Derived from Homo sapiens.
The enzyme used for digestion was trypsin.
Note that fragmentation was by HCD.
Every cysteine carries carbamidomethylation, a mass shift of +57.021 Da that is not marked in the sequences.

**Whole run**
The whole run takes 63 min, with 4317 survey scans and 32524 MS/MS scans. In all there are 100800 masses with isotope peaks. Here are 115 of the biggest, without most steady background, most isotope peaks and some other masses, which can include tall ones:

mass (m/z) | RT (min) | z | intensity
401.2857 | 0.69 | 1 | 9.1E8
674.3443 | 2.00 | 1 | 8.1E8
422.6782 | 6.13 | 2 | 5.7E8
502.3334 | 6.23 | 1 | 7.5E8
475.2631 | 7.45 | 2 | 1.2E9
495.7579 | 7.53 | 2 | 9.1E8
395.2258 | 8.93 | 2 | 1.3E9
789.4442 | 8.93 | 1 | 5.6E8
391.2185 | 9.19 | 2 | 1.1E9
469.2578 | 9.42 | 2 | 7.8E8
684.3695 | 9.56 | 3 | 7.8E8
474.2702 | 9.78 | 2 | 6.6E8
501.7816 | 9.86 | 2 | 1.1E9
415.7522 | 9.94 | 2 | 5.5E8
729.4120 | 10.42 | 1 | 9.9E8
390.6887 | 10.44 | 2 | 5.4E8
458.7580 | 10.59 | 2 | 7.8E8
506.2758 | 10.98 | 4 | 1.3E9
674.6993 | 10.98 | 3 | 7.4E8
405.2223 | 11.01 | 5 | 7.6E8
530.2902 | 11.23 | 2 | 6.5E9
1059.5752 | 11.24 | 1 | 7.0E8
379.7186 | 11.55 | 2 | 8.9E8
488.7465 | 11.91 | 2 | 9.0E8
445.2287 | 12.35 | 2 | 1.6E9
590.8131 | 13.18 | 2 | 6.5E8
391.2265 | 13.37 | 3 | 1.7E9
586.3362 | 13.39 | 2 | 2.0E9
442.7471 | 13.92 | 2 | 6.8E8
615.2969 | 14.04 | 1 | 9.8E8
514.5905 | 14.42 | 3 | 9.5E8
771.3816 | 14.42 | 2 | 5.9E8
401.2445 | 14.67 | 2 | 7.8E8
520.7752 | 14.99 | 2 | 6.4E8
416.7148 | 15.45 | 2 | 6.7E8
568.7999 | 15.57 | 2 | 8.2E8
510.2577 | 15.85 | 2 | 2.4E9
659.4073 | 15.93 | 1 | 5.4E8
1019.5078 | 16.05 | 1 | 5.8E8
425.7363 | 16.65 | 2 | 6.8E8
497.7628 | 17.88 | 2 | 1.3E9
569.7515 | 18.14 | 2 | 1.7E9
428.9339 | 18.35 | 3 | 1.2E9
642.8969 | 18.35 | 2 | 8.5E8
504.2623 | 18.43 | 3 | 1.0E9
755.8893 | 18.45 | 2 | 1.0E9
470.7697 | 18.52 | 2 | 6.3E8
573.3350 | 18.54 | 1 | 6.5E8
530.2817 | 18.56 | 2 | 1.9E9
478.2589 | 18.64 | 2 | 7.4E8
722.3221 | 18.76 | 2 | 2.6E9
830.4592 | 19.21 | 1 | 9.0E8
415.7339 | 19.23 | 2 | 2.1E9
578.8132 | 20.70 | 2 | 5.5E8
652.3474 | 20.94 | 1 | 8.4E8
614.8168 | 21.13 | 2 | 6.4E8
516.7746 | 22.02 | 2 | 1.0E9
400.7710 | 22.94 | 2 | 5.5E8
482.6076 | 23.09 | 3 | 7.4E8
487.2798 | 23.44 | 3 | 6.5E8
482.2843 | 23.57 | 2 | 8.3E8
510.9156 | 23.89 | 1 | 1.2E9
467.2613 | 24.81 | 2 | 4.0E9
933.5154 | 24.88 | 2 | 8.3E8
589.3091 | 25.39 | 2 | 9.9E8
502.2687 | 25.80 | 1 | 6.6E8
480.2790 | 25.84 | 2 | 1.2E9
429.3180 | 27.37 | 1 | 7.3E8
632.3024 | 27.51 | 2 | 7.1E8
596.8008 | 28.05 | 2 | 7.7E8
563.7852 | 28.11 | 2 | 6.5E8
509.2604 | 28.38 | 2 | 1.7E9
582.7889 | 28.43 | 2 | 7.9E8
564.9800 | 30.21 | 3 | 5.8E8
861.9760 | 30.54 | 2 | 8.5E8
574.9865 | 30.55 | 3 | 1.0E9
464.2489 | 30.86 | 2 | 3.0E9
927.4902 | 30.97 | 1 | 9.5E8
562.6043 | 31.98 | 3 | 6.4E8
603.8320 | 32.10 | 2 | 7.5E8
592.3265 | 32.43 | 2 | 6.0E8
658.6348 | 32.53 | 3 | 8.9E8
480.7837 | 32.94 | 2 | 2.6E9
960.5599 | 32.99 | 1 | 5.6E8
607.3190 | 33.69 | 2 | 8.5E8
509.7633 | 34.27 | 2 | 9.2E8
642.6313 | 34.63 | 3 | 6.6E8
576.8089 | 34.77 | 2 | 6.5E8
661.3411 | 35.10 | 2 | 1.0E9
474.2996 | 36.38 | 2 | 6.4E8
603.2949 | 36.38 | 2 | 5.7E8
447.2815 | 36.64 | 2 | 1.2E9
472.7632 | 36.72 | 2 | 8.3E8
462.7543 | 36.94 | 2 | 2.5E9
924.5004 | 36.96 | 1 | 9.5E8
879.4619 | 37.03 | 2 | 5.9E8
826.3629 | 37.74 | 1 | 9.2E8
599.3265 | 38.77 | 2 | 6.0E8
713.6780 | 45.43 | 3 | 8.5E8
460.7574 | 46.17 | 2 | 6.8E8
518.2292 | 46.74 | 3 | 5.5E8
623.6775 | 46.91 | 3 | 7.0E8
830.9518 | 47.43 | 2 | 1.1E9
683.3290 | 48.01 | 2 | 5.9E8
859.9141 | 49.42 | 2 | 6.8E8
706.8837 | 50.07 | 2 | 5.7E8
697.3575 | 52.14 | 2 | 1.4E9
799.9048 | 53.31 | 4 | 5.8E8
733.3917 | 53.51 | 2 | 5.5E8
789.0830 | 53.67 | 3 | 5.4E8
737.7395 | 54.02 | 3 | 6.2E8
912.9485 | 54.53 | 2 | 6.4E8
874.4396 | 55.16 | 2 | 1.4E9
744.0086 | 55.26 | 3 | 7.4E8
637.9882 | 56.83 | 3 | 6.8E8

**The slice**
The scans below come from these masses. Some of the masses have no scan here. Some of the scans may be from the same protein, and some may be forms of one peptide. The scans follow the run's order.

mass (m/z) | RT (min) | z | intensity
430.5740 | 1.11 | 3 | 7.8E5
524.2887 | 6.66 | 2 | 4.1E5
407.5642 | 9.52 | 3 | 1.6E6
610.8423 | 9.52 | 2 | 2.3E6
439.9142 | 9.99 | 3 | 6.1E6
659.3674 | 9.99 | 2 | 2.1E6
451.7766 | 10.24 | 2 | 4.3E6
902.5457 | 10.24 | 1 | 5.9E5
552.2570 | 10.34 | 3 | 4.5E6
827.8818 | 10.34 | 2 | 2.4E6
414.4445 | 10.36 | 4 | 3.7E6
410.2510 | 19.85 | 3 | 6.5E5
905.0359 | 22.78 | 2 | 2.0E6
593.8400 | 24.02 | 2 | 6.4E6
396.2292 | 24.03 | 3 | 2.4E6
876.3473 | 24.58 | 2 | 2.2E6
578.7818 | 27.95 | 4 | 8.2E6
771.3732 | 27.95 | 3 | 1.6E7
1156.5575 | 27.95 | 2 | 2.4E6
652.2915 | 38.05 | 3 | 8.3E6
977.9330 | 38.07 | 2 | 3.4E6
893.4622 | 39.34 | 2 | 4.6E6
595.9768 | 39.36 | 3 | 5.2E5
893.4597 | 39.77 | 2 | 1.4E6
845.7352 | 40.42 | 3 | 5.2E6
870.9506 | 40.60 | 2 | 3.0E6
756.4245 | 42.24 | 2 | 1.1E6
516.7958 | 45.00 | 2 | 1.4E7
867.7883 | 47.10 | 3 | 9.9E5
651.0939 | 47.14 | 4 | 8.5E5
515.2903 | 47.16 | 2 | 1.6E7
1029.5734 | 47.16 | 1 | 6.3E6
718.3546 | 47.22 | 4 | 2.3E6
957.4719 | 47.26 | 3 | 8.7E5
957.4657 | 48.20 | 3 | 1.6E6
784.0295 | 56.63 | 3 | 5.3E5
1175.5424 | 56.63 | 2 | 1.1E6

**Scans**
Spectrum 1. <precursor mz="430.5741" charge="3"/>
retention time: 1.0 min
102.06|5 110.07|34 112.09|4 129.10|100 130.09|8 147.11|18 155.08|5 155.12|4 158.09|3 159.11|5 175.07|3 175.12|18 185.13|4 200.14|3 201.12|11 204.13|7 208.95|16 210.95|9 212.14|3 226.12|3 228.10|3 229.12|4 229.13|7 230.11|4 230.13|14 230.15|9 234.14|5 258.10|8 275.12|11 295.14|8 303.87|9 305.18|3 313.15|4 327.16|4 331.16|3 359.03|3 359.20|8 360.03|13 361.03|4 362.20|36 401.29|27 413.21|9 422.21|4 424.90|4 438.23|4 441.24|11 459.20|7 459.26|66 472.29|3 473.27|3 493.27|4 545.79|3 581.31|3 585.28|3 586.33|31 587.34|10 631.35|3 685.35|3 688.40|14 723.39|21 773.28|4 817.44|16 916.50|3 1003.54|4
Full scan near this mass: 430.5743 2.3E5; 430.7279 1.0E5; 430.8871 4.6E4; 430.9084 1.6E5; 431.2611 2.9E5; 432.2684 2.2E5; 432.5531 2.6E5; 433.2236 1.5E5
Peptide candidates:
1. KASSVETKPGASK, 99%
Source protein: Histone H1.1 (H1-1, Q02539)
Marked peaks: immonium E 102.06 | y1-H2O 129.10 | y1-NH3 130.09 | y1 147.11 | b2 200.14 | internal-PGA 226.12 | y5²⁺ 230.13 | y2 234.14 | y3 305.18 | internal-PGAS 313.15 | y4 362.20 | parent-NH3³⁺ 424.90 | y5-H2O 441.24 | y5 459.26 | b5 473.27 | b10²⁺ 493.27 | y11²⁺ 545.79 | y12²⁺ 581.31 | b6-NH3 585.28 | b7-H2O 685.35 | y7 688.40 | y8 817.44 | y9 916.50 | y10 1003.54

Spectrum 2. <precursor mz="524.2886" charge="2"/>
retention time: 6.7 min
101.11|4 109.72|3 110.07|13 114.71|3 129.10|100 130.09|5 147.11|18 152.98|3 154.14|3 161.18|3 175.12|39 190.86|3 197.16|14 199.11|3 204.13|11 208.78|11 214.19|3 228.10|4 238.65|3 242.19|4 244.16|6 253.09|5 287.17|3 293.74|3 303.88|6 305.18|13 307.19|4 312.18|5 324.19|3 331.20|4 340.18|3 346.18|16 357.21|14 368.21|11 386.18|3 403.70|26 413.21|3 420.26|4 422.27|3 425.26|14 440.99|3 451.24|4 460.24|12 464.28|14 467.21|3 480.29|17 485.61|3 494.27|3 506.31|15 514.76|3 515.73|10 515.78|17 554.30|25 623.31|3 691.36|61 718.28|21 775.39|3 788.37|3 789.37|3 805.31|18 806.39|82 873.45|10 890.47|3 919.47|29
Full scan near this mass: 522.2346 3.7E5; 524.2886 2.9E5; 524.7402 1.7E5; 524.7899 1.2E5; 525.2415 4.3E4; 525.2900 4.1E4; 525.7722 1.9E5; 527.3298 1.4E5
Peptide candidates:
1. KIDHELHR, 99%
Source protein: Nesprin-2 (SYNE2, Q8WXH0)
Marked peaks: a1 101.11 | immonium H 110.07 | y1 175.12 | a2 214.19 | b2 242.19 | internal-DH 253.09 | y2 312.18 | b3-NH3 340.18 | y5²⁺ 346.18 | b3 357.21 | y6²⁺ 403.70 | y3 425.26 | y7-H2O²⁺ 451.24 | y7²⁺ 460.24 | b4 494.27 | parent-NH3²⁺ 515.78 | y4 554.30 | b5 623.31 | y5 691.36 | y6-H2O 788.37 | y6-NH3 789.37 | y6 806.39 | b7 873.45 | y7 919.47

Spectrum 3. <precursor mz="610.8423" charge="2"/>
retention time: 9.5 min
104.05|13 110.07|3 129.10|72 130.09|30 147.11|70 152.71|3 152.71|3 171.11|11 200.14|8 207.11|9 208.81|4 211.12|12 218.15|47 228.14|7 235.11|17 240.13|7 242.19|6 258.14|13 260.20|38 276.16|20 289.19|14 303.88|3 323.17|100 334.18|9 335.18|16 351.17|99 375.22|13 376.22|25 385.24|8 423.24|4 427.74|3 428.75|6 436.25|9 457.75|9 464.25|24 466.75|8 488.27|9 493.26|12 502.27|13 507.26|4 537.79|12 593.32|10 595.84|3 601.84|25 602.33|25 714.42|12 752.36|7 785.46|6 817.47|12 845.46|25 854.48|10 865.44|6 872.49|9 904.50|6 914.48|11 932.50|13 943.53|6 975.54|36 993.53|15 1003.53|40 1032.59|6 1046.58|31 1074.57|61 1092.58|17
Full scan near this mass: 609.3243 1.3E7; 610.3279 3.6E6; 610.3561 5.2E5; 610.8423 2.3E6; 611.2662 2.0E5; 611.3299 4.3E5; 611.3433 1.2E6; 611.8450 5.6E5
Peptide candidates:
1. ARKLSSAMSAAK, 99%
Source protein: Malate dehydrogenase, cytoplasmic (MDH1, P40925)
Marked peaks: immonium M 104.05 | y1-H2O 129.10 | y1-NH3 130.09 | y1 147.11 | y2-H2O 200.14 | b2-NH3 211.12 | y2 218.15 | b2 228.14 | internal-KL 242.19 | y3 289.19 | y4 376.22 | b8²⁺ 423.24 | b9-H2O²⁺ 457.75 | b9²⁺ 466.75 | b10-H2O²⁺ 493.26 | b10²⁺ 502.27 | y5 507.26 | b11²⁺ 537.79 | parent-H2O²⁺ 601.84 | parent-NH3²⁺ 602.33 | b7 714.42 | y8 752.36 | a8 817.47 | b8 845.46 | y9 865.44 | a9 904.50 | b9-H2O 914.48 | b9 932.50 | a10 975.54 | y10 993.53 | b10 1003.53 | a11 1046.58 | b11 1074.57

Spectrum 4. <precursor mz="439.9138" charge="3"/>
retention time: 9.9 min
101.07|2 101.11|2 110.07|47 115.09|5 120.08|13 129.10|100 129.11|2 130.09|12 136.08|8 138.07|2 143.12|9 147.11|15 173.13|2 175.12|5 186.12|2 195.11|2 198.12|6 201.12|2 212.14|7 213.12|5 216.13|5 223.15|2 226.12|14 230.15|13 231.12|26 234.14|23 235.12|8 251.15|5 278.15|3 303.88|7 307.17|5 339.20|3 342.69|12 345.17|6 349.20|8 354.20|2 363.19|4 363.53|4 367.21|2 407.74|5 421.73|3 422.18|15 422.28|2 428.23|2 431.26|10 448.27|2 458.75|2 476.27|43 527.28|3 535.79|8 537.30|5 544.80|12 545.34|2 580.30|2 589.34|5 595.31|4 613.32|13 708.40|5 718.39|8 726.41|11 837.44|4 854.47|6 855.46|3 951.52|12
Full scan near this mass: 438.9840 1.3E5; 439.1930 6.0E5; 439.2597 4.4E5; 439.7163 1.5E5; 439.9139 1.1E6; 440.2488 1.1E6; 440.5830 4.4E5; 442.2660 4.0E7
Peptide candidates:
1. TKHPQLHIESK, 99%
Source protein: Casein kinase I isoform delta (CSNK1D, P48730) (or a close relative)
Marked peaks: immonium Q 101.07 | immonium K 101.11 | immonium H 110.07 | y1-H2O 129.10 | y1-NH3 130.09 | y1 147.11 | internal-PQ-CO 198.12 | b2-H2O 212.14 | b2-NH3 213.12 | y2-H2O 216.13 | internal-LH-CO 223.15 | internal-PQ 226.12 | b2 230.15 | y2 234.14 | internal-HP 235.12 | internal-LH 251.15 | y5²⁺ 307.17 | internal-PQL 339.20 | y3-H2O 345.17 | b3-H2O 349.20 | y3 363.19 | y9³⁺ 363.53 | b3 367.21 | b7²⁺ 421.73 | y4 476.27 | y9-H2O²⁺ 535.79 | y9²⁺ 544.80 | internal-PQLHI 589.34 | y5-H2O 595.31 | y5 613.32 | y6-H2O 708.40 | internal-PQLHIE 718.39 | y6 726.41 | y7-NH3 837.44 | y7 854.47 | y8 951.52

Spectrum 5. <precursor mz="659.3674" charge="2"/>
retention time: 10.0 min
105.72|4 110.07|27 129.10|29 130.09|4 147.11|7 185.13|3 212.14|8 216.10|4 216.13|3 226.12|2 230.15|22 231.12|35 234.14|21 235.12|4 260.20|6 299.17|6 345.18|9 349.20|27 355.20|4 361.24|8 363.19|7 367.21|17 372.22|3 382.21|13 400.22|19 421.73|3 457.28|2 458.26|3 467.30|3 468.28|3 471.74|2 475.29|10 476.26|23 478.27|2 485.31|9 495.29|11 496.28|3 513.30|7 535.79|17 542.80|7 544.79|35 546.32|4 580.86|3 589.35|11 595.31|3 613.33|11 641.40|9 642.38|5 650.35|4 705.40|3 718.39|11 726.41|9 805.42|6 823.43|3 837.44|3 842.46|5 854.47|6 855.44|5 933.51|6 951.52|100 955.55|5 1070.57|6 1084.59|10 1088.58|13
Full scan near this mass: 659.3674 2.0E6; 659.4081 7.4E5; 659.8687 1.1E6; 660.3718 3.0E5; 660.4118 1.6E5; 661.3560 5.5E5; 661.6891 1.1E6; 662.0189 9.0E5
The same neutral mass as scan 4, in a different charge state and at about the same time. The peaks in common include scan 4's y1, y2, y3, y5, y6, y7, y8 and y9²⁺.
Peptide candidates:
1. TKHPQLHIESK, 99%
Source protein: Casein kinase I isoform delta (CSNK1D, P48730) (or a close relative)
Marked peaks: immonium H 110.07 | y1-H2O 129.10 | y1-NH3 130.09 | y1 147.11 | b2-H2O 212.14 | y2-H2O 216.13 | internal-PQ 226.12 | b2 230.15 | y2 234.14 | internal-HP 235.12 | y3-H2O 345.18 | b3-H2O 349.20 | y6-NH3²⁺ 355.20 | y3 363.19 | b3 367.21 | b7²⁺ 421.73 | y4-H2O 458.26 | b8²⁺ 478.27 | y9-H2O²⁺ 535.79 | b9²⁺ 542.80 | y9²⁺ 544.79 | internal-PQLHI 589.35 | y5-H2O 595.31 | y5 613.33 | b6 705.40 | internal-PQLHIE 718.39 | y6 726.41 | y7-NH3 837.44 | b7 842.46 | y7 854.47 | y8-H2O 933.51 | y8 951.52 | b8 955.55 | y9-H2O 1070.57 | b9 1084.59 | y9 1088.58

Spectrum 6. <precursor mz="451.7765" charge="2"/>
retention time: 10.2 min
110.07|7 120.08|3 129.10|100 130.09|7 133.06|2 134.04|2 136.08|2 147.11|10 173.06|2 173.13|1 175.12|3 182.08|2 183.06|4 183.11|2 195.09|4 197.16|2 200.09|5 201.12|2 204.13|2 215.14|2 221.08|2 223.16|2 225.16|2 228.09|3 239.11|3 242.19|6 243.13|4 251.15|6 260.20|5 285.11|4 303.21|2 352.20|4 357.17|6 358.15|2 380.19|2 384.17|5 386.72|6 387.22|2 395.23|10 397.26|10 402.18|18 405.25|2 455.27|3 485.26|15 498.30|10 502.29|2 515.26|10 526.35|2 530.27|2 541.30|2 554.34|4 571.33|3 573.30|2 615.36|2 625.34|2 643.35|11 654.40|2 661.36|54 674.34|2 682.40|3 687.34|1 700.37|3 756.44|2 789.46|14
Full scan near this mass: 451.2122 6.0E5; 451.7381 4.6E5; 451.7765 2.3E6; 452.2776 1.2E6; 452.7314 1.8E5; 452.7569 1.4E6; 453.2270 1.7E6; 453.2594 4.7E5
Peptide candidates:
1. LKYTHLK, 99%
Source protein: Selenoprotein P (SELENOP, P49908)
Marked peaks: immonium H 110.07 | y1-H2O 129.10 | y1-NH3 130.09 | immonium Y 136.08 | y1 147.11 | b2-NH3 225.16 | b2 242.19 | y2 260.20 | internal-THL 352.20 | internal-YTH-H2O 384.17 | y6-NH3²⁺ 386.72 | y6²⁺ 395.23 | y3 397.26 | internal-YTH 402.18 | b3 405.25 | y4 498.30 | internal-YTHL 515.26 | internal-KYTH 530.27 | a5 615.36 | b5-H2O 625.34 | b5 643.35 | y5 661.36 | b6 756.44 | y6 789.46

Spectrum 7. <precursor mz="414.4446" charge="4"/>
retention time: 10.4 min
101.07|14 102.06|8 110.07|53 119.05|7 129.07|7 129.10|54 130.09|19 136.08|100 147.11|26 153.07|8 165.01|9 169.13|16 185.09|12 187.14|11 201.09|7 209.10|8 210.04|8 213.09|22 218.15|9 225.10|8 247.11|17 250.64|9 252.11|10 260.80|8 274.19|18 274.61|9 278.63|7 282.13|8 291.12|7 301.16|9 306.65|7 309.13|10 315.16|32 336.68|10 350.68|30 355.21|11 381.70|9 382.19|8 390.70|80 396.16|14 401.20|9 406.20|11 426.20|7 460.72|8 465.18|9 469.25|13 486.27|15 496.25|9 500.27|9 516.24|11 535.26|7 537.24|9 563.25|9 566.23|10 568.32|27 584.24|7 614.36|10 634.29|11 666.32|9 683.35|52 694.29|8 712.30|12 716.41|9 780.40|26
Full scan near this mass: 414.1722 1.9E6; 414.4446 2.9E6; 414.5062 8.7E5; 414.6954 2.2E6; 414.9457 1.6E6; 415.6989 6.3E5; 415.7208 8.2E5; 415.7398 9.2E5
Peptide candidates:
1. GNHSSTQYPDVNHAK, 99%
Source protein: Malate dehydrogenase, cytoplasmic (MDH1, P40925)
Marked peaks: immonium Q 101.07 | immonium H 110.07 | y1-H2O 129.10 | y1-NH3 130.09 | immonium Y 136.08 | y1 147.11 | internal-PD-CO 185.09 | internal-HA 209.10 | internal-PD 213.09 | y2 218.15 | internal-HS 225.10 | internal-NH 252.11 | y7³⁺ 260.80 | b3-H2O 291.12 | b3 309.13 | y8³⁺ 315.16 | y3 355.21 | y7-H2O²⁺ 381.70 | y7-NH3²⁺ 382.19 | y7²⁺ 390.70 | b4 396.16 | internal-PDVN 426.20 | b5-H2O 465.18 | y4 469.25 | internal-PDVNH 563.25 | b6-H2O 566.23 | y5 568.32 | b6 584.24 | internal-PDVNHA 634.29 | y6-NH3 666.32 | y6 683.35 | b7-H2O 694.29 | b7 712.30 | y7 780.40

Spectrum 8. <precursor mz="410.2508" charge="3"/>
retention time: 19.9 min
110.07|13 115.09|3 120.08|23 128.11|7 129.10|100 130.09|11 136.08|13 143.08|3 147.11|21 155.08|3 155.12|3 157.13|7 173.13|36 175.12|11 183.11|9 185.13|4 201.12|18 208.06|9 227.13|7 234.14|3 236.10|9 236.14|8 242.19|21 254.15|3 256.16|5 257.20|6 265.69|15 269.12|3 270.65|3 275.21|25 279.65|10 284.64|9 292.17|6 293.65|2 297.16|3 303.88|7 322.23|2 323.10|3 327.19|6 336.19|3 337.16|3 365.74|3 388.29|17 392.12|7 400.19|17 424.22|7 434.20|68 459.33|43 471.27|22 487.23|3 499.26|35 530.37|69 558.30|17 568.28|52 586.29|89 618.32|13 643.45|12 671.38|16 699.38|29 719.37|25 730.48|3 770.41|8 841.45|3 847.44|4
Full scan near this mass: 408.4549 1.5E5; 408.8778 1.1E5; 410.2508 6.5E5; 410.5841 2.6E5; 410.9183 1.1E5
Peptide candidates:
1. ERGGVSLAALKK, 99%
Source protein: Histone H1.1 (H1-1, Q02539)
Marked peaks: internal-AA-CO 115.09 | y1-H2O 129.10 | y1-NH3 130.09 | internal-AA 143.08 | y1 147.11 | internal-LA-CO 157.13 | internal-SL-CO 173.13 | internal-SL-H2O 183.11 | internal-LA 185.13 | internal-SL 201.12 | internal-LK 242.19 | internal-LAA 256.16 | y2-H2O 257.20 | y5²⁺ 265.69 | b2-NH3 269.12 | y2 275.21 | b6-H2O²⁺ 284.64 | b6²⁺ 293.65 | y6²⁺ 322.23 | y7²⁺ 365.74 | y3 388.29 | b4 400.19 | y4 459.33 | a5 471.27 | b5 499.26 | y5 530.37 | a6 558.30 | b6-H2O 568.28 | b6 586.29 | y6 643.45 | a7 671.38 | b7 699.38 | y7 730.48 | b8 770.41 | b9 841.45

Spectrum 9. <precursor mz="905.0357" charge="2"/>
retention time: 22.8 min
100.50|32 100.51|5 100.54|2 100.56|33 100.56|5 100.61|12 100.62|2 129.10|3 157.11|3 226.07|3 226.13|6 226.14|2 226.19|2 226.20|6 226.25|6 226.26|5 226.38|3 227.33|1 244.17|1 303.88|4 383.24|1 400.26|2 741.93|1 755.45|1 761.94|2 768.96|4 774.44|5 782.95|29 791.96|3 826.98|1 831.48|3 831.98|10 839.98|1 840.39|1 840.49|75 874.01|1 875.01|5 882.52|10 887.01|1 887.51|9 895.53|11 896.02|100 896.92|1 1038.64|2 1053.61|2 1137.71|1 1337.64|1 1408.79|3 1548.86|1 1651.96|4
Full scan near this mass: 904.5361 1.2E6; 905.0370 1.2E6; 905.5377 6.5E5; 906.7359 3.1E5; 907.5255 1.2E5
Peptide candidates:
1. RGKNNTVGLIQLNRPK with an M+1 precursor, 90%
Source protein: Enoyl-CoA hydratase, mitochondrial (ECHS1, P30084)
Marked peaks: y1-H2O 129.10 | y2 244.17 | y3-NH3 383.24 | y3 400.26 | y6 755.45 | b14-NH3²⁺ 774.44 | b14²⁺ 782.95 | b15²⁺ 831.48 | b15²⁺ isotope 831.98 | parent-H2O²⁺ 895.53 | parent-NH3²⁺ 896.02 | y9 1038.64 | b10 1053.61 | y10 1137.71 | b13 1408.79 | y15 1651.96

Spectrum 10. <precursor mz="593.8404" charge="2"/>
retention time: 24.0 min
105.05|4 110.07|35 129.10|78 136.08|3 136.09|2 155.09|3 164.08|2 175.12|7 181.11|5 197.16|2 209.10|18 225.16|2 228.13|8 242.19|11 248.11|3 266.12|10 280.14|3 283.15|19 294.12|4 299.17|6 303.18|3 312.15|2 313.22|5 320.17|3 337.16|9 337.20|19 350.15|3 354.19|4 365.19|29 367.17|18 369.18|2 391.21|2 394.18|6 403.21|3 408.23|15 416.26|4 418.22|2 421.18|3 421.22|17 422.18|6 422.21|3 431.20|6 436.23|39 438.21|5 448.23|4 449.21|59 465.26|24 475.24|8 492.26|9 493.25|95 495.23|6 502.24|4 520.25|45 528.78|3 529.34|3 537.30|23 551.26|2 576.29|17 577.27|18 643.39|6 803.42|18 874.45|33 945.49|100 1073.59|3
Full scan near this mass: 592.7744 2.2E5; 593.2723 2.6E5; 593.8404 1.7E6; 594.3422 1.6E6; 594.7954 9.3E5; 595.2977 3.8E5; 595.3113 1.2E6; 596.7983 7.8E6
Peptide candidates:
1. LKAACNLLQR, 99%
Source protein: ATP-dependent 6-phosphofructokinase, platelet type (PFKP, Q01813)
Marked peaks: y1 175.12 | b2-NH3 225.16 | b2 242.19 | y2 303.18 | b3 313.22 | y3 416.26 | internal-KAAC 431.20 | y9-NH3²⁺ 528.78 | y4 529.34 | y9²⁺ 537.30 | y5 643.39 | y6 803.42 | y7 874.45 | y8 945.49 | y9 1073.59

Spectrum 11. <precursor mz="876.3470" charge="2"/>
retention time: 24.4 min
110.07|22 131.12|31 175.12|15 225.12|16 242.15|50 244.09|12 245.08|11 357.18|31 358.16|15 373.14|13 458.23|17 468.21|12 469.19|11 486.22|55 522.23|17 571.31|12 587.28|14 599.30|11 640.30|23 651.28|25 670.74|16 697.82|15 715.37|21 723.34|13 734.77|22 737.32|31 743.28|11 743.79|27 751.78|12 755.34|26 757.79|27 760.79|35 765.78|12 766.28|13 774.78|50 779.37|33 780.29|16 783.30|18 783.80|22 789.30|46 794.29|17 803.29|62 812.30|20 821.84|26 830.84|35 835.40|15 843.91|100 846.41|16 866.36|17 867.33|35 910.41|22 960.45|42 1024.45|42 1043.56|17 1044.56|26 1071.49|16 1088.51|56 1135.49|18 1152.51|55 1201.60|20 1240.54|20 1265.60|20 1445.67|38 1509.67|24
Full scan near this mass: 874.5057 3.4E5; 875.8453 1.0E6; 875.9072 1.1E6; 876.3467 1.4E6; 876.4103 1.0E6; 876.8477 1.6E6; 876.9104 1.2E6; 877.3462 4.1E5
Peptide candidates: unassigned
Some peaks fit a peptide that may have been co-isolated: LQDEIQNMKEEM(+15.99)AR [z=2] - y1 175.12 | b2 242.15 | b3 357.18 | b4 486.22 | y4 522.23 | b5 599.30 | y5 651.28 | y6 779.37 | y7 910.41 | y8 1024.45 | y9 1152.51 | y10 1265.60 | y12 1509.67

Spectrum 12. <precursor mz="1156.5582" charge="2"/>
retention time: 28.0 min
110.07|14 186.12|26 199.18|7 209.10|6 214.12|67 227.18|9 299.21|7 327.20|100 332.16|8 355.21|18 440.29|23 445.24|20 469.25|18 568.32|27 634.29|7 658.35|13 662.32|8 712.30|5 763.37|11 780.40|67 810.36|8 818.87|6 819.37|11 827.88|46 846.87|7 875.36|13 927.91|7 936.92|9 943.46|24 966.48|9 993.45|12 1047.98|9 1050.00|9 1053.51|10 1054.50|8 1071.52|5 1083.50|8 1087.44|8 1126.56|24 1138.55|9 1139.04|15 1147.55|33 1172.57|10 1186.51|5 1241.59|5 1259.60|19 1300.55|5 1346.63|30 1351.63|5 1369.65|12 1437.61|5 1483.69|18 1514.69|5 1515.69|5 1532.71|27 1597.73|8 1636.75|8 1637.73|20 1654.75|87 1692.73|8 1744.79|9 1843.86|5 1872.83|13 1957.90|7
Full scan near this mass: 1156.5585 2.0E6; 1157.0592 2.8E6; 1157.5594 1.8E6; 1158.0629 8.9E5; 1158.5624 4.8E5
Relative to scan 7, this peptide measures about 657.35 Da heavier. Recurring here: scan 7's y3, y4, y5 and y7. Shifted by that mass: scan 7's b3 to 966.48 (b8 here), b4 to 1053.51 (b9 here), b6 to 1241.59 (b11 here), b7 to 1369.65 (b12 here).
Peptide candidates:
1. NVIIW(+31.99)GNHSSTQYPDVNHAK, 90%
Source protein: Malate dehydrogenase, cytoplasmic (MDH1, P40925)
Marked peaks: immonium H 110.07 | a2 186.12 | internal-II-CO 199.18 | internal-HA 209.10 | b2 214.12 | internal-II 227.18 | a3 299.21 | b3 327.20 | internal-IW(+31.99) 332.16 | y3 355.21 | b4 440.29 | internal-IIW(+31.99) 445.24 | y4 469.25 | y5 568.32 | internal-PDVNHA 634.29 | b5 658.35 | y7-NH3 763.37 | y7 780.40 | y15-H2O²⁺ 818.87 | y15-NH3²⁺ 819.37 | y15²⁺ 827.88 | y16-H2O²⁺ 927.91 | y16²⁺ 936.92 | y8 943.46 | b8 966.48 | y17²⁺ 993.45 | b18²⁺ 1047.98 | y18²⁺ 1050.00 | b9 1053.51 | y9-NH3 1054.50 | y9 1071.52 | b19²⁺ 1083.50 | parent-H2O²⁺ 1147.55 | y10 1172.57 | b11 1241.59 | y11 1259.60 | y12 1346.63 | b12-H2O 1351.63 | b12 1369.65 | y13 1483.69 | b13-H2O 1514.69 | b13-NH3 1515.69 | b13 1532.71 | y14 1597.73 | y15-H2O 1636.75 | y15-NH3 1637.73 | y15 1654.75 | b15 1744.79 | b16 1843.86 | y16 1872.83 | b17 1957.90

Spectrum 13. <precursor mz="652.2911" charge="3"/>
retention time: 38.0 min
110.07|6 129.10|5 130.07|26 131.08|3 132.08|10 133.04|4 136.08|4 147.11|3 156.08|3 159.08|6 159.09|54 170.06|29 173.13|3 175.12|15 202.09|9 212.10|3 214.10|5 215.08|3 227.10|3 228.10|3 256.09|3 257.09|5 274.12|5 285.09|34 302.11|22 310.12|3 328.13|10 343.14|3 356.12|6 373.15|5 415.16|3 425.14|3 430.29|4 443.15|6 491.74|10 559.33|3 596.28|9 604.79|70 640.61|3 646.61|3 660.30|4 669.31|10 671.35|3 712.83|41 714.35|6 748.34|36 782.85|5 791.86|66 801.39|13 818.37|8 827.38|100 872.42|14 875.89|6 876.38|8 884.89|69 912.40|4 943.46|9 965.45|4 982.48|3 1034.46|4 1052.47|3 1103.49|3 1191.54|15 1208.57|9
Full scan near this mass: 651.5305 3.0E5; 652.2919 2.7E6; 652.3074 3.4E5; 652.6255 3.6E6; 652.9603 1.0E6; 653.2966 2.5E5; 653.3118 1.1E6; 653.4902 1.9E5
Peptide candidates:
1. WDASASEPEYMEEVRR, 99%
Source protein: Mitofusin-2 (MFN2, O95140)
Marked peaks: internal-AS-CO 131.08 | immonium Y 136.08 | internal-AS 159.08 | immonium W 159.09 | y1 175.12 | internal-EP 227.10 | a2 274.12 | b2 302.11 | b3 373.15 | y3 430.29 | y7²⁺ 491.74 | y4 559.33 | y9-NH3²⁺ 596.28 | y9²⁺ 604.79 | parent-NH3³⁺ 646.61 | y10-H2O²⁺ 660.30 | y10²⁺ 669.31 | y5-NH3 671.35 | y11²⁺ 712.83 | y12²⁺ 748.34 | y13-H2O²⁺ 782.85 | y13²⁺ 791.86 | y14-H2O²⁺ 818.37 | y14²⁺ 827.38 | y15-H2O²⁺ 875.89 | y15-NH3²⁺ 876.38 | y15²⁺ 884.89 | y7-NH3 965.45 | y7 982.48 | y9-NH3 1191.54 | y9 1208.57

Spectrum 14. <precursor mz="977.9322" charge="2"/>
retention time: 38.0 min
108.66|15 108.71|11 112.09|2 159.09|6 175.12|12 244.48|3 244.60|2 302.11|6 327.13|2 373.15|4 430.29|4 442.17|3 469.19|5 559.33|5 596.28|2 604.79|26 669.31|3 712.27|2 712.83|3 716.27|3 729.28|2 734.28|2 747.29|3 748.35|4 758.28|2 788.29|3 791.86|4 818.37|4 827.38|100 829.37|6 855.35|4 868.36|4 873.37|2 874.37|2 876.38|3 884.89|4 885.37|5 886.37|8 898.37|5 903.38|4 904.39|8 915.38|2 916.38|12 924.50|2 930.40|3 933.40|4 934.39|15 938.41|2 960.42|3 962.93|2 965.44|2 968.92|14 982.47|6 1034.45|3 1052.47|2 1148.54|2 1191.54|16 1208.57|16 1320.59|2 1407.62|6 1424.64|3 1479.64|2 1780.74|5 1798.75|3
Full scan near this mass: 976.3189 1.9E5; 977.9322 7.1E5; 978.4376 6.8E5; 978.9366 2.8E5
Same neutral mass as scan 13, at another charge and at about the same time. Recurring here: that scan's y9, y9²⁺, y10²⁺, y11²⁺, y12²⁺, y13²⁺, y14²⁺ and y15²⁺.
Peptide candidates:
1. WDASASEPEYMEEVRR, 99%
Source protein: Mitofusin-2 (MFN2, O95140)
Marked peaks: immonium R-NH3 112.09 | immonium W 159.09 | y1 175.12 | b2 302.11 | b3 373.15 | y3 430.29 | b4-H2O 442.17 | y4 559.33 | y9-NH3²⁺ 596.28 | y9²⁺ 604.79 | y10²⁺ 669.31 | y11²⁺ 712.83 | b7-H2O 729.28 | b7 747.29 | y12²⁺ 748.35 | y13²⁺ 791.86 | y14-H2O²⁺ 818.37 | y14²⁺ 827.38 | y15-NH3²⁺ 876.38 | y15²⁺ 884.89 | y7-NH3 965.44 | parent-H2O²⁺ 968.92 | y7 982.47 | y9-NH3 1191.54 | y9 1208.57 | y10-NH3 1320.59 | y11-NH3 1407.62 | y11 1424.64 | b15 1780.74

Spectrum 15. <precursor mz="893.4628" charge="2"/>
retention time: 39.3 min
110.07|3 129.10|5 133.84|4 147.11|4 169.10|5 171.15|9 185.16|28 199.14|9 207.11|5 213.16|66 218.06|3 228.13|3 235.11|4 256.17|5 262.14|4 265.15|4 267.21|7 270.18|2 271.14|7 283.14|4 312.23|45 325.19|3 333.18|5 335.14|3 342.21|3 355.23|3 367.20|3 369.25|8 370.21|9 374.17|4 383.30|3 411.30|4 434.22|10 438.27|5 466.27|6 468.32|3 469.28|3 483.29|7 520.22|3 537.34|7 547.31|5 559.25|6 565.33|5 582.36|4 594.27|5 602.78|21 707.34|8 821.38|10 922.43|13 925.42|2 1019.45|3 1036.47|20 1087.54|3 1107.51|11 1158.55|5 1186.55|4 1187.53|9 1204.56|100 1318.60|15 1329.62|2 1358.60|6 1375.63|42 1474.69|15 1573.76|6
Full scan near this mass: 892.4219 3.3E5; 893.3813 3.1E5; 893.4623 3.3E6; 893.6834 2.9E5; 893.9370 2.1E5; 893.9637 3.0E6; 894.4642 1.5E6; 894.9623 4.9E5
Peptide candidates:
1. VIVVGNPANTNCLTAS(+27.99)K, 90%
Source protein: Malate dehydrogenase, cytoplasmic (MDH1, P40925)
Marked peaks: y1-H2O 129.10 | y1 147.11 | internal-PA 169.10 | internal-VV-CO 171.15 | a2 185.16 | internal-VV 199.14 | b2 213.16 | internal-VVG 256.17 | y2 262.14 | internal-VGN 271.14 | internal-NPA 283.14 | b3 312.23 | y3 333.18 | internal-IVVG 369.25 | internal-VVGN 370.21 | a4 383.30 | b4 411.30 | y4 434.22 | b5 468.32 | y5 547.31 | b6-NH3 565.33 | b6 582.36 | y11-NH3²⁺ 594.27 | y11²⁺ 602.78 | y6 707.34 | y7 821.38 | y8 922.43 | y9-NH3 1019.45 | y9 1036.47 | y10 1107.51 | y11-H2O 1186.55 | y11-NH3 1187.53 | y11 1204.56 | y12 1318.60 | y13-NH3 1358.60 | y13 1375.63 | y14 1474.69 | y15 1573.76

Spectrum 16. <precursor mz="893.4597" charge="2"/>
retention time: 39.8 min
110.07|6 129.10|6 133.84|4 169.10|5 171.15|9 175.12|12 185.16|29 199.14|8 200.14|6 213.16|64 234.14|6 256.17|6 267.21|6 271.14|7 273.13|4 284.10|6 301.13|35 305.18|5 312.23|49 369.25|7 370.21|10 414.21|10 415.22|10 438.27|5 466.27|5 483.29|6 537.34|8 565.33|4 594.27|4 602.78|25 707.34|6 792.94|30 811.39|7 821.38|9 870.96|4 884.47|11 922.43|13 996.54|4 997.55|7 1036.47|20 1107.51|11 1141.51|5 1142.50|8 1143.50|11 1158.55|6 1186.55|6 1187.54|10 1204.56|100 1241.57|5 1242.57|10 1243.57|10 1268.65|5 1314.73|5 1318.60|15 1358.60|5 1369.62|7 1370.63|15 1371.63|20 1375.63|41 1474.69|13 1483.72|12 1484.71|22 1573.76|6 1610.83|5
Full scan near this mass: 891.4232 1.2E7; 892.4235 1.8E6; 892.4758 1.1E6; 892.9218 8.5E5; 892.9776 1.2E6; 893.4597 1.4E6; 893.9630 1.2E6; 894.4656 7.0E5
Same precursor as scan 15 and at about the same time. A modification may sit on another residue here, which would move the fragments between the two sites. The peaks in common include scan 15's y9, y10, y11, y11²⁺, y12, y13, y14 and y15.
Peptide candidates:
1. VIVVGNPANTNCLT(+27.99)ASK, 85%
Source protein: Malate dehydrogenase, cytoplasmic (MDH1, P40925)
Marked peaks: y1-H2O 129.10 | internal-PA 169.10 | internal-VV-CO 171.15 | a2 185.16 | internal-VV 199.14 | b2 213.16 | y2 234.14 | internal-VVG 256.17 | internal-VGN 271.14 | y3 305.18 | b3 312.23 | internal-IVVG 369.25 | internal-VVGN 370.21 | b6-NH3 565.33 | y11-NH3²⁺ 594.27 | y11²⁺ 602.78 | y6 707.34 | y7 821.38 | y8 922.43 | y9 1036.47 | y10 1107.51 | y11-H2O 1186.55 | y11-NH3 1187.54 | y11 1204.56 | y12 1318.60 | y13-NH3 1358.60 | y13 1375.63 | y14 1474.69 | y15 1573.76

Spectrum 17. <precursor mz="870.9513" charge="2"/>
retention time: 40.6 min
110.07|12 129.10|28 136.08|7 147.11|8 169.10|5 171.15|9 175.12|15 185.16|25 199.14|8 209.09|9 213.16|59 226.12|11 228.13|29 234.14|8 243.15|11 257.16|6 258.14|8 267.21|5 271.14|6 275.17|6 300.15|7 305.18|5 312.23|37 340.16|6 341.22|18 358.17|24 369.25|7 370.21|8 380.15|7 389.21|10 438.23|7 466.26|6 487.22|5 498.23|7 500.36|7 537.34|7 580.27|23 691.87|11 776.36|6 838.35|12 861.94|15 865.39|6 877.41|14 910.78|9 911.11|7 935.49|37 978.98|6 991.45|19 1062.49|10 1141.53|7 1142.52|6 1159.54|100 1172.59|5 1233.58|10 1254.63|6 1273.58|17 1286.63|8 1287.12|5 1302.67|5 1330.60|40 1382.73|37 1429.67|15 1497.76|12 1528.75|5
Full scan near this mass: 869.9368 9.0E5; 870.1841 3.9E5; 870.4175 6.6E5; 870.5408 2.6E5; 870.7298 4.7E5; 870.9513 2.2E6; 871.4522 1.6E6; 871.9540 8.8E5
Compared with scan 16, the neutral mass is about 45.02 Da lighter. Recurring here: that scan's b2, b3, y2 and y3. Shifted by that mass: that scan's y7 to 776.36, y8 to 877.41, y9 to 991.45, y10 to 1062.49, y11 to 1159.54.
Peptide candidates:
1. VIVVGNPANTN(-17.03)CLTASK, 70%
Source protein: Malate dehydrogenase, cytoplasmic (MDH1, P40925), if the peptide is right
Marked peaks: y1-H2O 129.10 | y1 147.11 | internal-PA 169.10 | internal-VV-CO 171.15 | a2 185.16 | internal-VV 199.14 | b2 213.16 | y2 234.14 | internal-VGN 271.14 | y3 305.18 | b3 312.23 | internal-GNPA 340.16 | internal-IVVG 369.25 | internal-VVGN 370.21 | y9-H2O²⁺ 487.22 | y11²⁺ 580.27 | y7 776.36 | y8 877.41 | y9 991.45 | y10 1062.49 | y11-H2O 1141.53 | y11-NH3 1142.52 | y11 1159.54 | y12 1273.58 | y13 1330.60 | y14 1429.67 | y15 1528.75

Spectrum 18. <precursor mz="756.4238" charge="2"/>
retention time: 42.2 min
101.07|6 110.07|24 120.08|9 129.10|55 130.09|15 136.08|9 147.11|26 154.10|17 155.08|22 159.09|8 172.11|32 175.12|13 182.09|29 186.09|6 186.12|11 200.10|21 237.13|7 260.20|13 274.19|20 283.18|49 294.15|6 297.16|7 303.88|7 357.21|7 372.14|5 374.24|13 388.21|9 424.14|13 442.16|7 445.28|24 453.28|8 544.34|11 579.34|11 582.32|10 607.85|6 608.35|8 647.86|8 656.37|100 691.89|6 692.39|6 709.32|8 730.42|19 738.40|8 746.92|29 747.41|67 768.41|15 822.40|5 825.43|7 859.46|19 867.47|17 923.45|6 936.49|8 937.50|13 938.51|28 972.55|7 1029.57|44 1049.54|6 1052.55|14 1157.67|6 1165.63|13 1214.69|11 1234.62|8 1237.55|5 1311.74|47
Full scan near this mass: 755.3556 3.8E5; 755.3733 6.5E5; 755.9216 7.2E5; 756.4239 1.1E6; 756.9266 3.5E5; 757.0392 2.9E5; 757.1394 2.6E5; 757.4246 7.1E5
Peptide candidates:
1. QAPGKGLEWVANIK with an M+1 precursor, 99%
Source protein: Immunoglobulin heavy variable 3-7 (IGHV3-7, P01780)
Marked peaks: a1 101.07 | y1-H2O 129.10 | y1-NH3 130.09 | y1 147.11 | internal-PG 155.08 | immonium W 159.09 | a2 172.11 | b2-H2O 182.09 | internal-AN 186.09 | internal-GK 186.12 | b2 200.10 | y2 260.20 | internal-PGK 283.18 | b3 297.16 | y3-NH3 357.21 | y3 374.24 | y4 445.28 | internal-PGKGL 453.28 | y5 544.34 | y10²⁺ 579.34 | internal-PGKGLE 582.32 | y11²⁺ 607.85 | y11²⁺ isotope 608.35 | y12-NH3²⁺ 647.86 | y12²⁺ 656.37 | y13²⁺ 691.89 | y13²⁺ isotope 692.39 | y6 730.42 | parent-H2O²⁺ 746.92 | parent-NH3²⁺ 747.41 | y7 859.46 | y8 972.55 | y9 1029.57 | b10-NH3 1049.54 | y10 1157.67 | y11 1214.69 | b12-NH3 1234.62 | y12 1311.74

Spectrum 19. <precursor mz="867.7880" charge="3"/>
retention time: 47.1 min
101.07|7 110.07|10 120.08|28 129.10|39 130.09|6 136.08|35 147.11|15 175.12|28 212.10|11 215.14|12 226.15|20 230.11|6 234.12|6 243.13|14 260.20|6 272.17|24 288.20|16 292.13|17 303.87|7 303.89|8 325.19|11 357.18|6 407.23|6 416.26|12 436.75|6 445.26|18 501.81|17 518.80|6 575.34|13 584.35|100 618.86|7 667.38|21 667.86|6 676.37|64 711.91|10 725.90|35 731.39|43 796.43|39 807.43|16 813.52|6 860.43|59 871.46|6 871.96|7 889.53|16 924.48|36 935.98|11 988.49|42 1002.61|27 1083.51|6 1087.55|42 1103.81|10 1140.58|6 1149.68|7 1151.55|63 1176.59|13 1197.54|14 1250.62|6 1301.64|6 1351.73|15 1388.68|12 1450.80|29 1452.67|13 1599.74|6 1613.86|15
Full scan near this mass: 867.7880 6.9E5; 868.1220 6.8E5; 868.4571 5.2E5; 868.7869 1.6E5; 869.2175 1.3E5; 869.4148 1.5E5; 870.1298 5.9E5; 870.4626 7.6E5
Peptide candidates:
1. KPKPNPNLLFSDVYQEM(+15.99)PAQLR, 99%
Source protein: 2-oxoisovalerate dehydrogenase subunit alpha, mitochondrial (BCKDHA, P12694)
Marked peaks: immonium Q 101.07 | immonium F 120.08 | immonium Y 136.08 | y1 175.12 | internal-PN 212.10 | b2 226.15 | y2 288.20 | internal-YQ 292.13 | internal-PNL 325.19 | y3 416.26 | b8-NH3²⁺ 436.75 | b8²⁺ 445.26 | b9²⁺ 501.81 | b10²⁺ 575.34 | y5 584.35 | b11²⁺ 618.86 | b12-NH3²⁺ 667.86 | b12²⁺ 676.37 | b13²⁺ 725.90 | y6 731.39 | y7-CH4SO 796.43 | b14²⁺ 807.43 | y7 860.43 | b15²⁺ 871.46 | b15²⁺ isotope 871.96 | b8 889.53 | y8-CH4SO 924.48 | b16²⁺ 935.98 | y8 988.49 | b9 1002.61 | y9-CH4SO 1087.55 | b10 1149.68 | y9 1151.55 | y10 1250.62 | y11-CH4SO 1301.64 | b12 1351.73 | y12-CH4SO 1388.68 | b13 1450.80 | y12 1452.67 | y13 1599.74 | b14 1613.86

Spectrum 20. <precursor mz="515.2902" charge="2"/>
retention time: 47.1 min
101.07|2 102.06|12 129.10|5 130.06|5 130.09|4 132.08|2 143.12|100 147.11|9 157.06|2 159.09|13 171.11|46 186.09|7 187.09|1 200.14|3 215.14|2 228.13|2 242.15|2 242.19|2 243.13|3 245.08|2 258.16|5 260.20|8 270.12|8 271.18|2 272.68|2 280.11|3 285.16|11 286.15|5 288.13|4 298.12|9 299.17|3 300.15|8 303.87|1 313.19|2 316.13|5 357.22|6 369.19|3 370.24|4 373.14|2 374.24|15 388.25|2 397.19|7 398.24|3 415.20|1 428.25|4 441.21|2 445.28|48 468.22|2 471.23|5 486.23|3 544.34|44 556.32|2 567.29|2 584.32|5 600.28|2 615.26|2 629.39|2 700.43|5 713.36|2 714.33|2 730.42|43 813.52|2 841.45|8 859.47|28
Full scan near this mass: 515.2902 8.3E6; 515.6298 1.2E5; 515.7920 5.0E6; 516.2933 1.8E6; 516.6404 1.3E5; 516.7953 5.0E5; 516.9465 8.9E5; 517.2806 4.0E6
Peptide candidates:
1. GLEWVANIK, 99%
Source protein: Immunoglobulin heavy variable 3-7 (IGHV3-7, P01780)
Marked peaks: immonium E 102.06 | y1-H2O 129.10 | y1-NH3 130.09 | a2 143.12 | y1 147.11 | immonium W 159.09 | b2 171.11 | internal-AN 186.09 | internal-NI-CO 200.14 | internal-LE-CO 215.14 | internal-NI 228.13 | y2-H2O 242.19 | internal-LE 243.13 | internal-WV-CO 258.16 | y2 260.20 | y5²⁺ 272.68 | internal-VAN 285.16 | internal-WV 286.15 | internal-EW-CO 288.13 | internal-EW-H2O 298.12 | internal-ANI 299.17 | b3 300.15 | internal-EW 316.13 | y3-NH3 357.22 | y3 374.24 | internal-EWV-H2O 397.19 | internal-VANI 398.24 | internal-EWV 415.20 | y4-NH3 428.25 | y4 445.28 | b4-H2O 468.22 | internal-WVAN 471.23 | b4 486.23 | y5 544.34 | b5-H2O 567.29 | y6 730.42 | y7-H2O 841.45 | y7 859.47

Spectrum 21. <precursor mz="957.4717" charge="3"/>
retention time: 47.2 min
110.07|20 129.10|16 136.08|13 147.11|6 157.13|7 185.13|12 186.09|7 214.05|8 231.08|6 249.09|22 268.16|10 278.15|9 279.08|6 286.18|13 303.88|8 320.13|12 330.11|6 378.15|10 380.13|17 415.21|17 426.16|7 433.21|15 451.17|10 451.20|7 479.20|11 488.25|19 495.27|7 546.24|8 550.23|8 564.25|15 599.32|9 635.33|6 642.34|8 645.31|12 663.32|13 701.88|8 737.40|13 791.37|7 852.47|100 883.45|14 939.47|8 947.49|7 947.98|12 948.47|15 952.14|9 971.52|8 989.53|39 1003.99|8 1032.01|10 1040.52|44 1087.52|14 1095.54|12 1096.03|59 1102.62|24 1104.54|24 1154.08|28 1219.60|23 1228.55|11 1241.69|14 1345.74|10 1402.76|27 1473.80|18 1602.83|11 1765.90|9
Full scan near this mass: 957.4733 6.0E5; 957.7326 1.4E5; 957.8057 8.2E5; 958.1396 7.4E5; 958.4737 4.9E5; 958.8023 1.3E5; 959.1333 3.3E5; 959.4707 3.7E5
Peptide candidates:
1. LATM(+15.99)MVQGQEYEAGGSVIHPLNLHMK, 98%
Source protein: Prenylcysteine oxidase 1 (PCYOX1, Q9UHG3)
Marked peaks: immonium H 110.07 | y1-H2O 129.10 | immonium Y 136.08 | y1 147.11 | a2 157.13 | b2 185.13 | internal-QG 186.09 | internal-TM(+15.99)-H2O 231.08 | internal-TM(+15.99) 249.09 | b3-H2O 268.16 | y2 278.15 | internal-M(+15.99)M 279.08 | b3 286.18 | internal-ATM(+15.99) 320.13 | internal-M(+15.99)MV 378.15 | internal-TM(+15.99)M 380.13 | y3 415.21 | b4 433.21 | internal-ATM(+15.99)M 451.17 | internal-TM(+15.99)MV 479.20 | y8²⁺ 495.27 | b5-H2O 546.24 | b5 564.25 | b6-CH4SO 599.32 | a6 635.33 | y5 642.34 | b6-H2O 645.31 | b6 663.32 | y13²⁺ 701.88 | y14²⁺ 737.40 | b7 791.37 | y7 852.47 | y16²⁺ 883.45 | y17-NH3²⁺ 939.47 | y17²⁺ 947.98 | y17²⁺ isotope 948.47 | y8 989.53 | y19-NH3²⁺ 1032.01 | y19²⁺ 1040.52 | y20-H2O²⁺ 1095.54 | y20-NH3²⁺ 1096.03 | y9 1102.62 | y20²⁺ 1104.54 | y21²⁺ 1154.08 | y22²⁺ 1219.60 | y12 1345.74 | y13 1402.76 | y14 1473.80 | y15 1602.83 | y16 1765.90

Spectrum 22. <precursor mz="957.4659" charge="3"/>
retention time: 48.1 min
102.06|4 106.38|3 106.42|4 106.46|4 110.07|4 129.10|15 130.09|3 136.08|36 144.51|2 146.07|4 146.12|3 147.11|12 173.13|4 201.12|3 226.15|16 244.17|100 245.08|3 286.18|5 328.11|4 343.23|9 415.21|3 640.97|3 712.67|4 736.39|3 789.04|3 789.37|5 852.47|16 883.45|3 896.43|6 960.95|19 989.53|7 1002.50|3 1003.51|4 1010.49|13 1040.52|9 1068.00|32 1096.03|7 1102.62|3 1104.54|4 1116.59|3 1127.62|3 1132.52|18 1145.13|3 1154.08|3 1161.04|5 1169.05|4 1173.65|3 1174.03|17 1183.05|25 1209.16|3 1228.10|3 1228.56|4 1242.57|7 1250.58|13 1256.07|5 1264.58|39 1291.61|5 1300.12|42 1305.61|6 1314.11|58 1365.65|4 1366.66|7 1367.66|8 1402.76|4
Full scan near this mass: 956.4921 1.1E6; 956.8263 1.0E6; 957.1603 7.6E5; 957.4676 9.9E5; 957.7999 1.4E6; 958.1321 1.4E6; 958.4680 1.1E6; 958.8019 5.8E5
Peptide candidates:
1. LATM(+15.99)MVQGQEYEAGGSVIHPLNLHMK, 45%
2. LATMM(+15.99)VQGQEYEAGGSVIHPLNLHMK, 45%
Localization is not certain.
Source protein: Prenylcysteine oxidase 1 (PCYOX1, Q9UHG3)
Marked peaks (best match): immonium E 102.06 | immonium H 110.07 | y1-H2O 129.10 | y1-NH3 130.09 | immonium Y 136.08 | y1 147.11 | b3 286.18 | y3 415.21 | y7 852.47 | y16²⁺ 883.45 | y8 989.53 | y19²⁺ 1040.52 | y20-NH3²⁺ 1096.03 | y9 1102.62 | y20²⁺ 1104.54 | y21²⁺ 1154.08 | y13 1402.76

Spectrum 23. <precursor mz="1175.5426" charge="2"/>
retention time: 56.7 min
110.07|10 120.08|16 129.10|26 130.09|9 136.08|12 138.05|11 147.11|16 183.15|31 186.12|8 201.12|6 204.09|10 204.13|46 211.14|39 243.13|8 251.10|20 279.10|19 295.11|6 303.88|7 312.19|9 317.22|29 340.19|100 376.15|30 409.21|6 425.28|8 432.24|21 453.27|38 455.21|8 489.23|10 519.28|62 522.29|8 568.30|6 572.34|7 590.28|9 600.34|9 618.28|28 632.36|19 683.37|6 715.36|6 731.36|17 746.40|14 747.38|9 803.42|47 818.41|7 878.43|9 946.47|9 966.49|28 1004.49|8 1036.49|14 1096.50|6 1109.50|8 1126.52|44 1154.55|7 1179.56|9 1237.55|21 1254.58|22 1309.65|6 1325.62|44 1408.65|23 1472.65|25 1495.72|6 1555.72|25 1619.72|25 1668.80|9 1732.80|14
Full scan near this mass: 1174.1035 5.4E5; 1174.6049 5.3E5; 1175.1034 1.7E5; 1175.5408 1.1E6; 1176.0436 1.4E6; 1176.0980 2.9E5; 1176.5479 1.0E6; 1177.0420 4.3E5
Peptide candidates:
1. DYPLELFM(+15.99)AQCYGNISDLGK, 99%
Source protein: 2-oxoisovalerate dehydrogenase subunit alpha, mitochondrial (BCKDHA, P12694)
Marked peaks: immonium F 120.08 | y1-H2O 129.10 | y1-NH3 130.09 | immonium Y 136.08 | y1 147.11 | internal-PL-CO 183.15 | y2-H2O 186.12 | internal-IS 201.12 | y2 204.13 | internal-PL 211.14 | internal-LE 243.13 | a2 251.10 | b2 279.10 | internal-FM(+15.99) 295.11 | y3 317.22 | internal-PLE 340.19 | b3 376.15 | y4 432.24 | internal-PLEL 453.27 | b4 489.23 | y5 519.28 | a5 590.28 | internal-PLELF 600.34 | b5 618.28 | y6 632.36 | b6 731.36 | y7 746.40 | internal-PLELFM(+15.99) 747.38 | y8 803.42 | b7 878.43 | y9 966.49 | y18-CH4SO²⁺ 1004.49 | y18²⁺ 1036.49 | b9 1096.50 | y10-NH3 1109.50 | y10 1126.52 | y11-NH3 1237.55 | y11 1254.58 | y12 1325.62 | y13-CH4SO 1408.65 | y13 1472.65 | y14-CH4SO 1555.72 | y14 1619.72 | y15-CH4SO 1668.80 | y15 1732.80

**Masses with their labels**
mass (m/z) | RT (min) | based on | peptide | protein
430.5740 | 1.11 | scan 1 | KASSVETKPGASK | H1-1
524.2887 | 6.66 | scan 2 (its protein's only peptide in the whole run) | KIDHELHR | SYNE2 (rests on one peptide)
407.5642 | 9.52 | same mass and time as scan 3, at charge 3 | ARKLSSAMSAAK | MDH1
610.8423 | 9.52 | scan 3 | ARKLSSAMSAAK | MDH1
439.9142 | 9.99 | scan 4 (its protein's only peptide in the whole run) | TKHPQLHIESK | CSNK1D (or a close relative) (rests on one peptide)
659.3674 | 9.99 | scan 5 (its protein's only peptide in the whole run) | TKHPQLHIESK | CSNK1D (or a close relative) (rests on one peptide)
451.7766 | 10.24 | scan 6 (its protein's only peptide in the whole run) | LKYTHLK | SELENOP (rests on one peptide)
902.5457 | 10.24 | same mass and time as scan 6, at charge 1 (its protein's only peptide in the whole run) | LKYTHLK | SELENOP (rests on one peptide)
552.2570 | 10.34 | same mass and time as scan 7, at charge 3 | GNHSSTQYPDVNHAK | MDH1
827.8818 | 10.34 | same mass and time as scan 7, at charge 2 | GNHSSTQYPDVNHAK | MDH1
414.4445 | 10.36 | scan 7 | GNHSSTQYPDVNHAK | MDH1
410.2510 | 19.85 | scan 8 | ERGGVSLAALKK | H1-1
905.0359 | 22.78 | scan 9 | RGKNNTVGLIQLNRPK with an M+1 precursor | ECHS1
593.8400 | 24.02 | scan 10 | LKAACNLLQR | PFKP
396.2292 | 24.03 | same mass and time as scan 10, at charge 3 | LKAACNLLQR | PFKP
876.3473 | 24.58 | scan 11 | unassigned | -
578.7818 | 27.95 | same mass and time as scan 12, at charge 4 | NVIIW(+31.99)GNHSSTQYPDVNHAK | MDH1
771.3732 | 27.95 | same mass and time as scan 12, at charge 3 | NVIIW(+31.99)GNHSSTQYPDVNHAK | MDH1
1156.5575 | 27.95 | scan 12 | NVIIW(+31.99)GNHSSTQYPDVNHAK | MDH1
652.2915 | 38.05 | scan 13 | WDASASEPEYMEEVRR | MFN2
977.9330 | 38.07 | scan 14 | WDASASEPEYMEEVRR | MFN2
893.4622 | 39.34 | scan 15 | VIVVGNPANTNCLTAS(+27.99)K | MDH1
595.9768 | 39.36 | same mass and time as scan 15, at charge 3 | VIVVGNPANTNCLTAS(+27.99)K | MDH1
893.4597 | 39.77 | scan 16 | VIVVGNPANTNCLT(+27.99)ASK | MDH1
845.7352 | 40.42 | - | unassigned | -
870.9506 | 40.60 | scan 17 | VIVVGNPANTN(-17.03)CLTASK (uncertain) | MDH1, if the peptide is right
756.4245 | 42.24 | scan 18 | QAPGKGLEWVANIK with an M+1 precursor | IGHV3-7
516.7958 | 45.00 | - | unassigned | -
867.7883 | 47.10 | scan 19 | KPKPNPNLLFSDVYQEM(+15.99)PAQLR | BCKDHA
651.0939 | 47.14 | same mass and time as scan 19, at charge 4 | KPKPNPNLLFSDVYQEM(+15.99)PAQLR | BCKDHA
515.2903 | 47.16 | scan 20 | GLEWVANIK | IGHV3-7
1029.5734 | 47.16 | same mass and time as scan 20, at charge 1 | GLEWVANIK | IGHV3-7
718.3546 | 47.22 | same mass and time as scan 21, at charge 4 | LATM(+15.99)MVQGQEYEAGGSVIHPLNLHMK | PCYOX1
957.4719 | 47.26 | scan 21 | LATM(+15.99)MVQGQEYEAGGSVIHPLNLHMK | PCYOX1
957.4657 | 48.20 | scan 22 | LATM(+15.99)MVQGQEYEAGGSVIHPLNLHMK (site uncertain) | PCYOX1
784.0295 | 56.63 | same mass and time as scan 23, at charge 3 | DYPLELFM(+15.99)AQCYGNISDLGK | BCKDHA
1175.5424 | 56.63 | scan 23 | DYPLELFM(+15.99)AQCYGNISDLGK | BCKDHA

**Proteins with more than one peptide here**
- Scans 1 and 8: 2 peptides of Histone H1.1 (H1-1, Q02539). These scans cover residues 56-67 and 113-125 of its 215 residues.
- Scans 3, 7, 12, 15 and 16: 4 peptides of Malate dehydrogenase, cytoplasmic (MDH1, P40925). These scans cover residues 126-142, 180-199 and 237-248 of its 334 residues. Scan 17 may belong here too.
- Scans 18 and 20: 2 peptides of Immunoglobulin heavy variable 3-7 (IGHV3-7, P01780). These scans cover residues 58-71 of its 117 residues.
- Scans 19 and 23: 2 peptides of 2-oxoisovalerate dehydrogenase subunit alpha, mitochondrial (BCKDHA, P12694). These scans cover residues 168-187 and 400-421 of its 445 residues.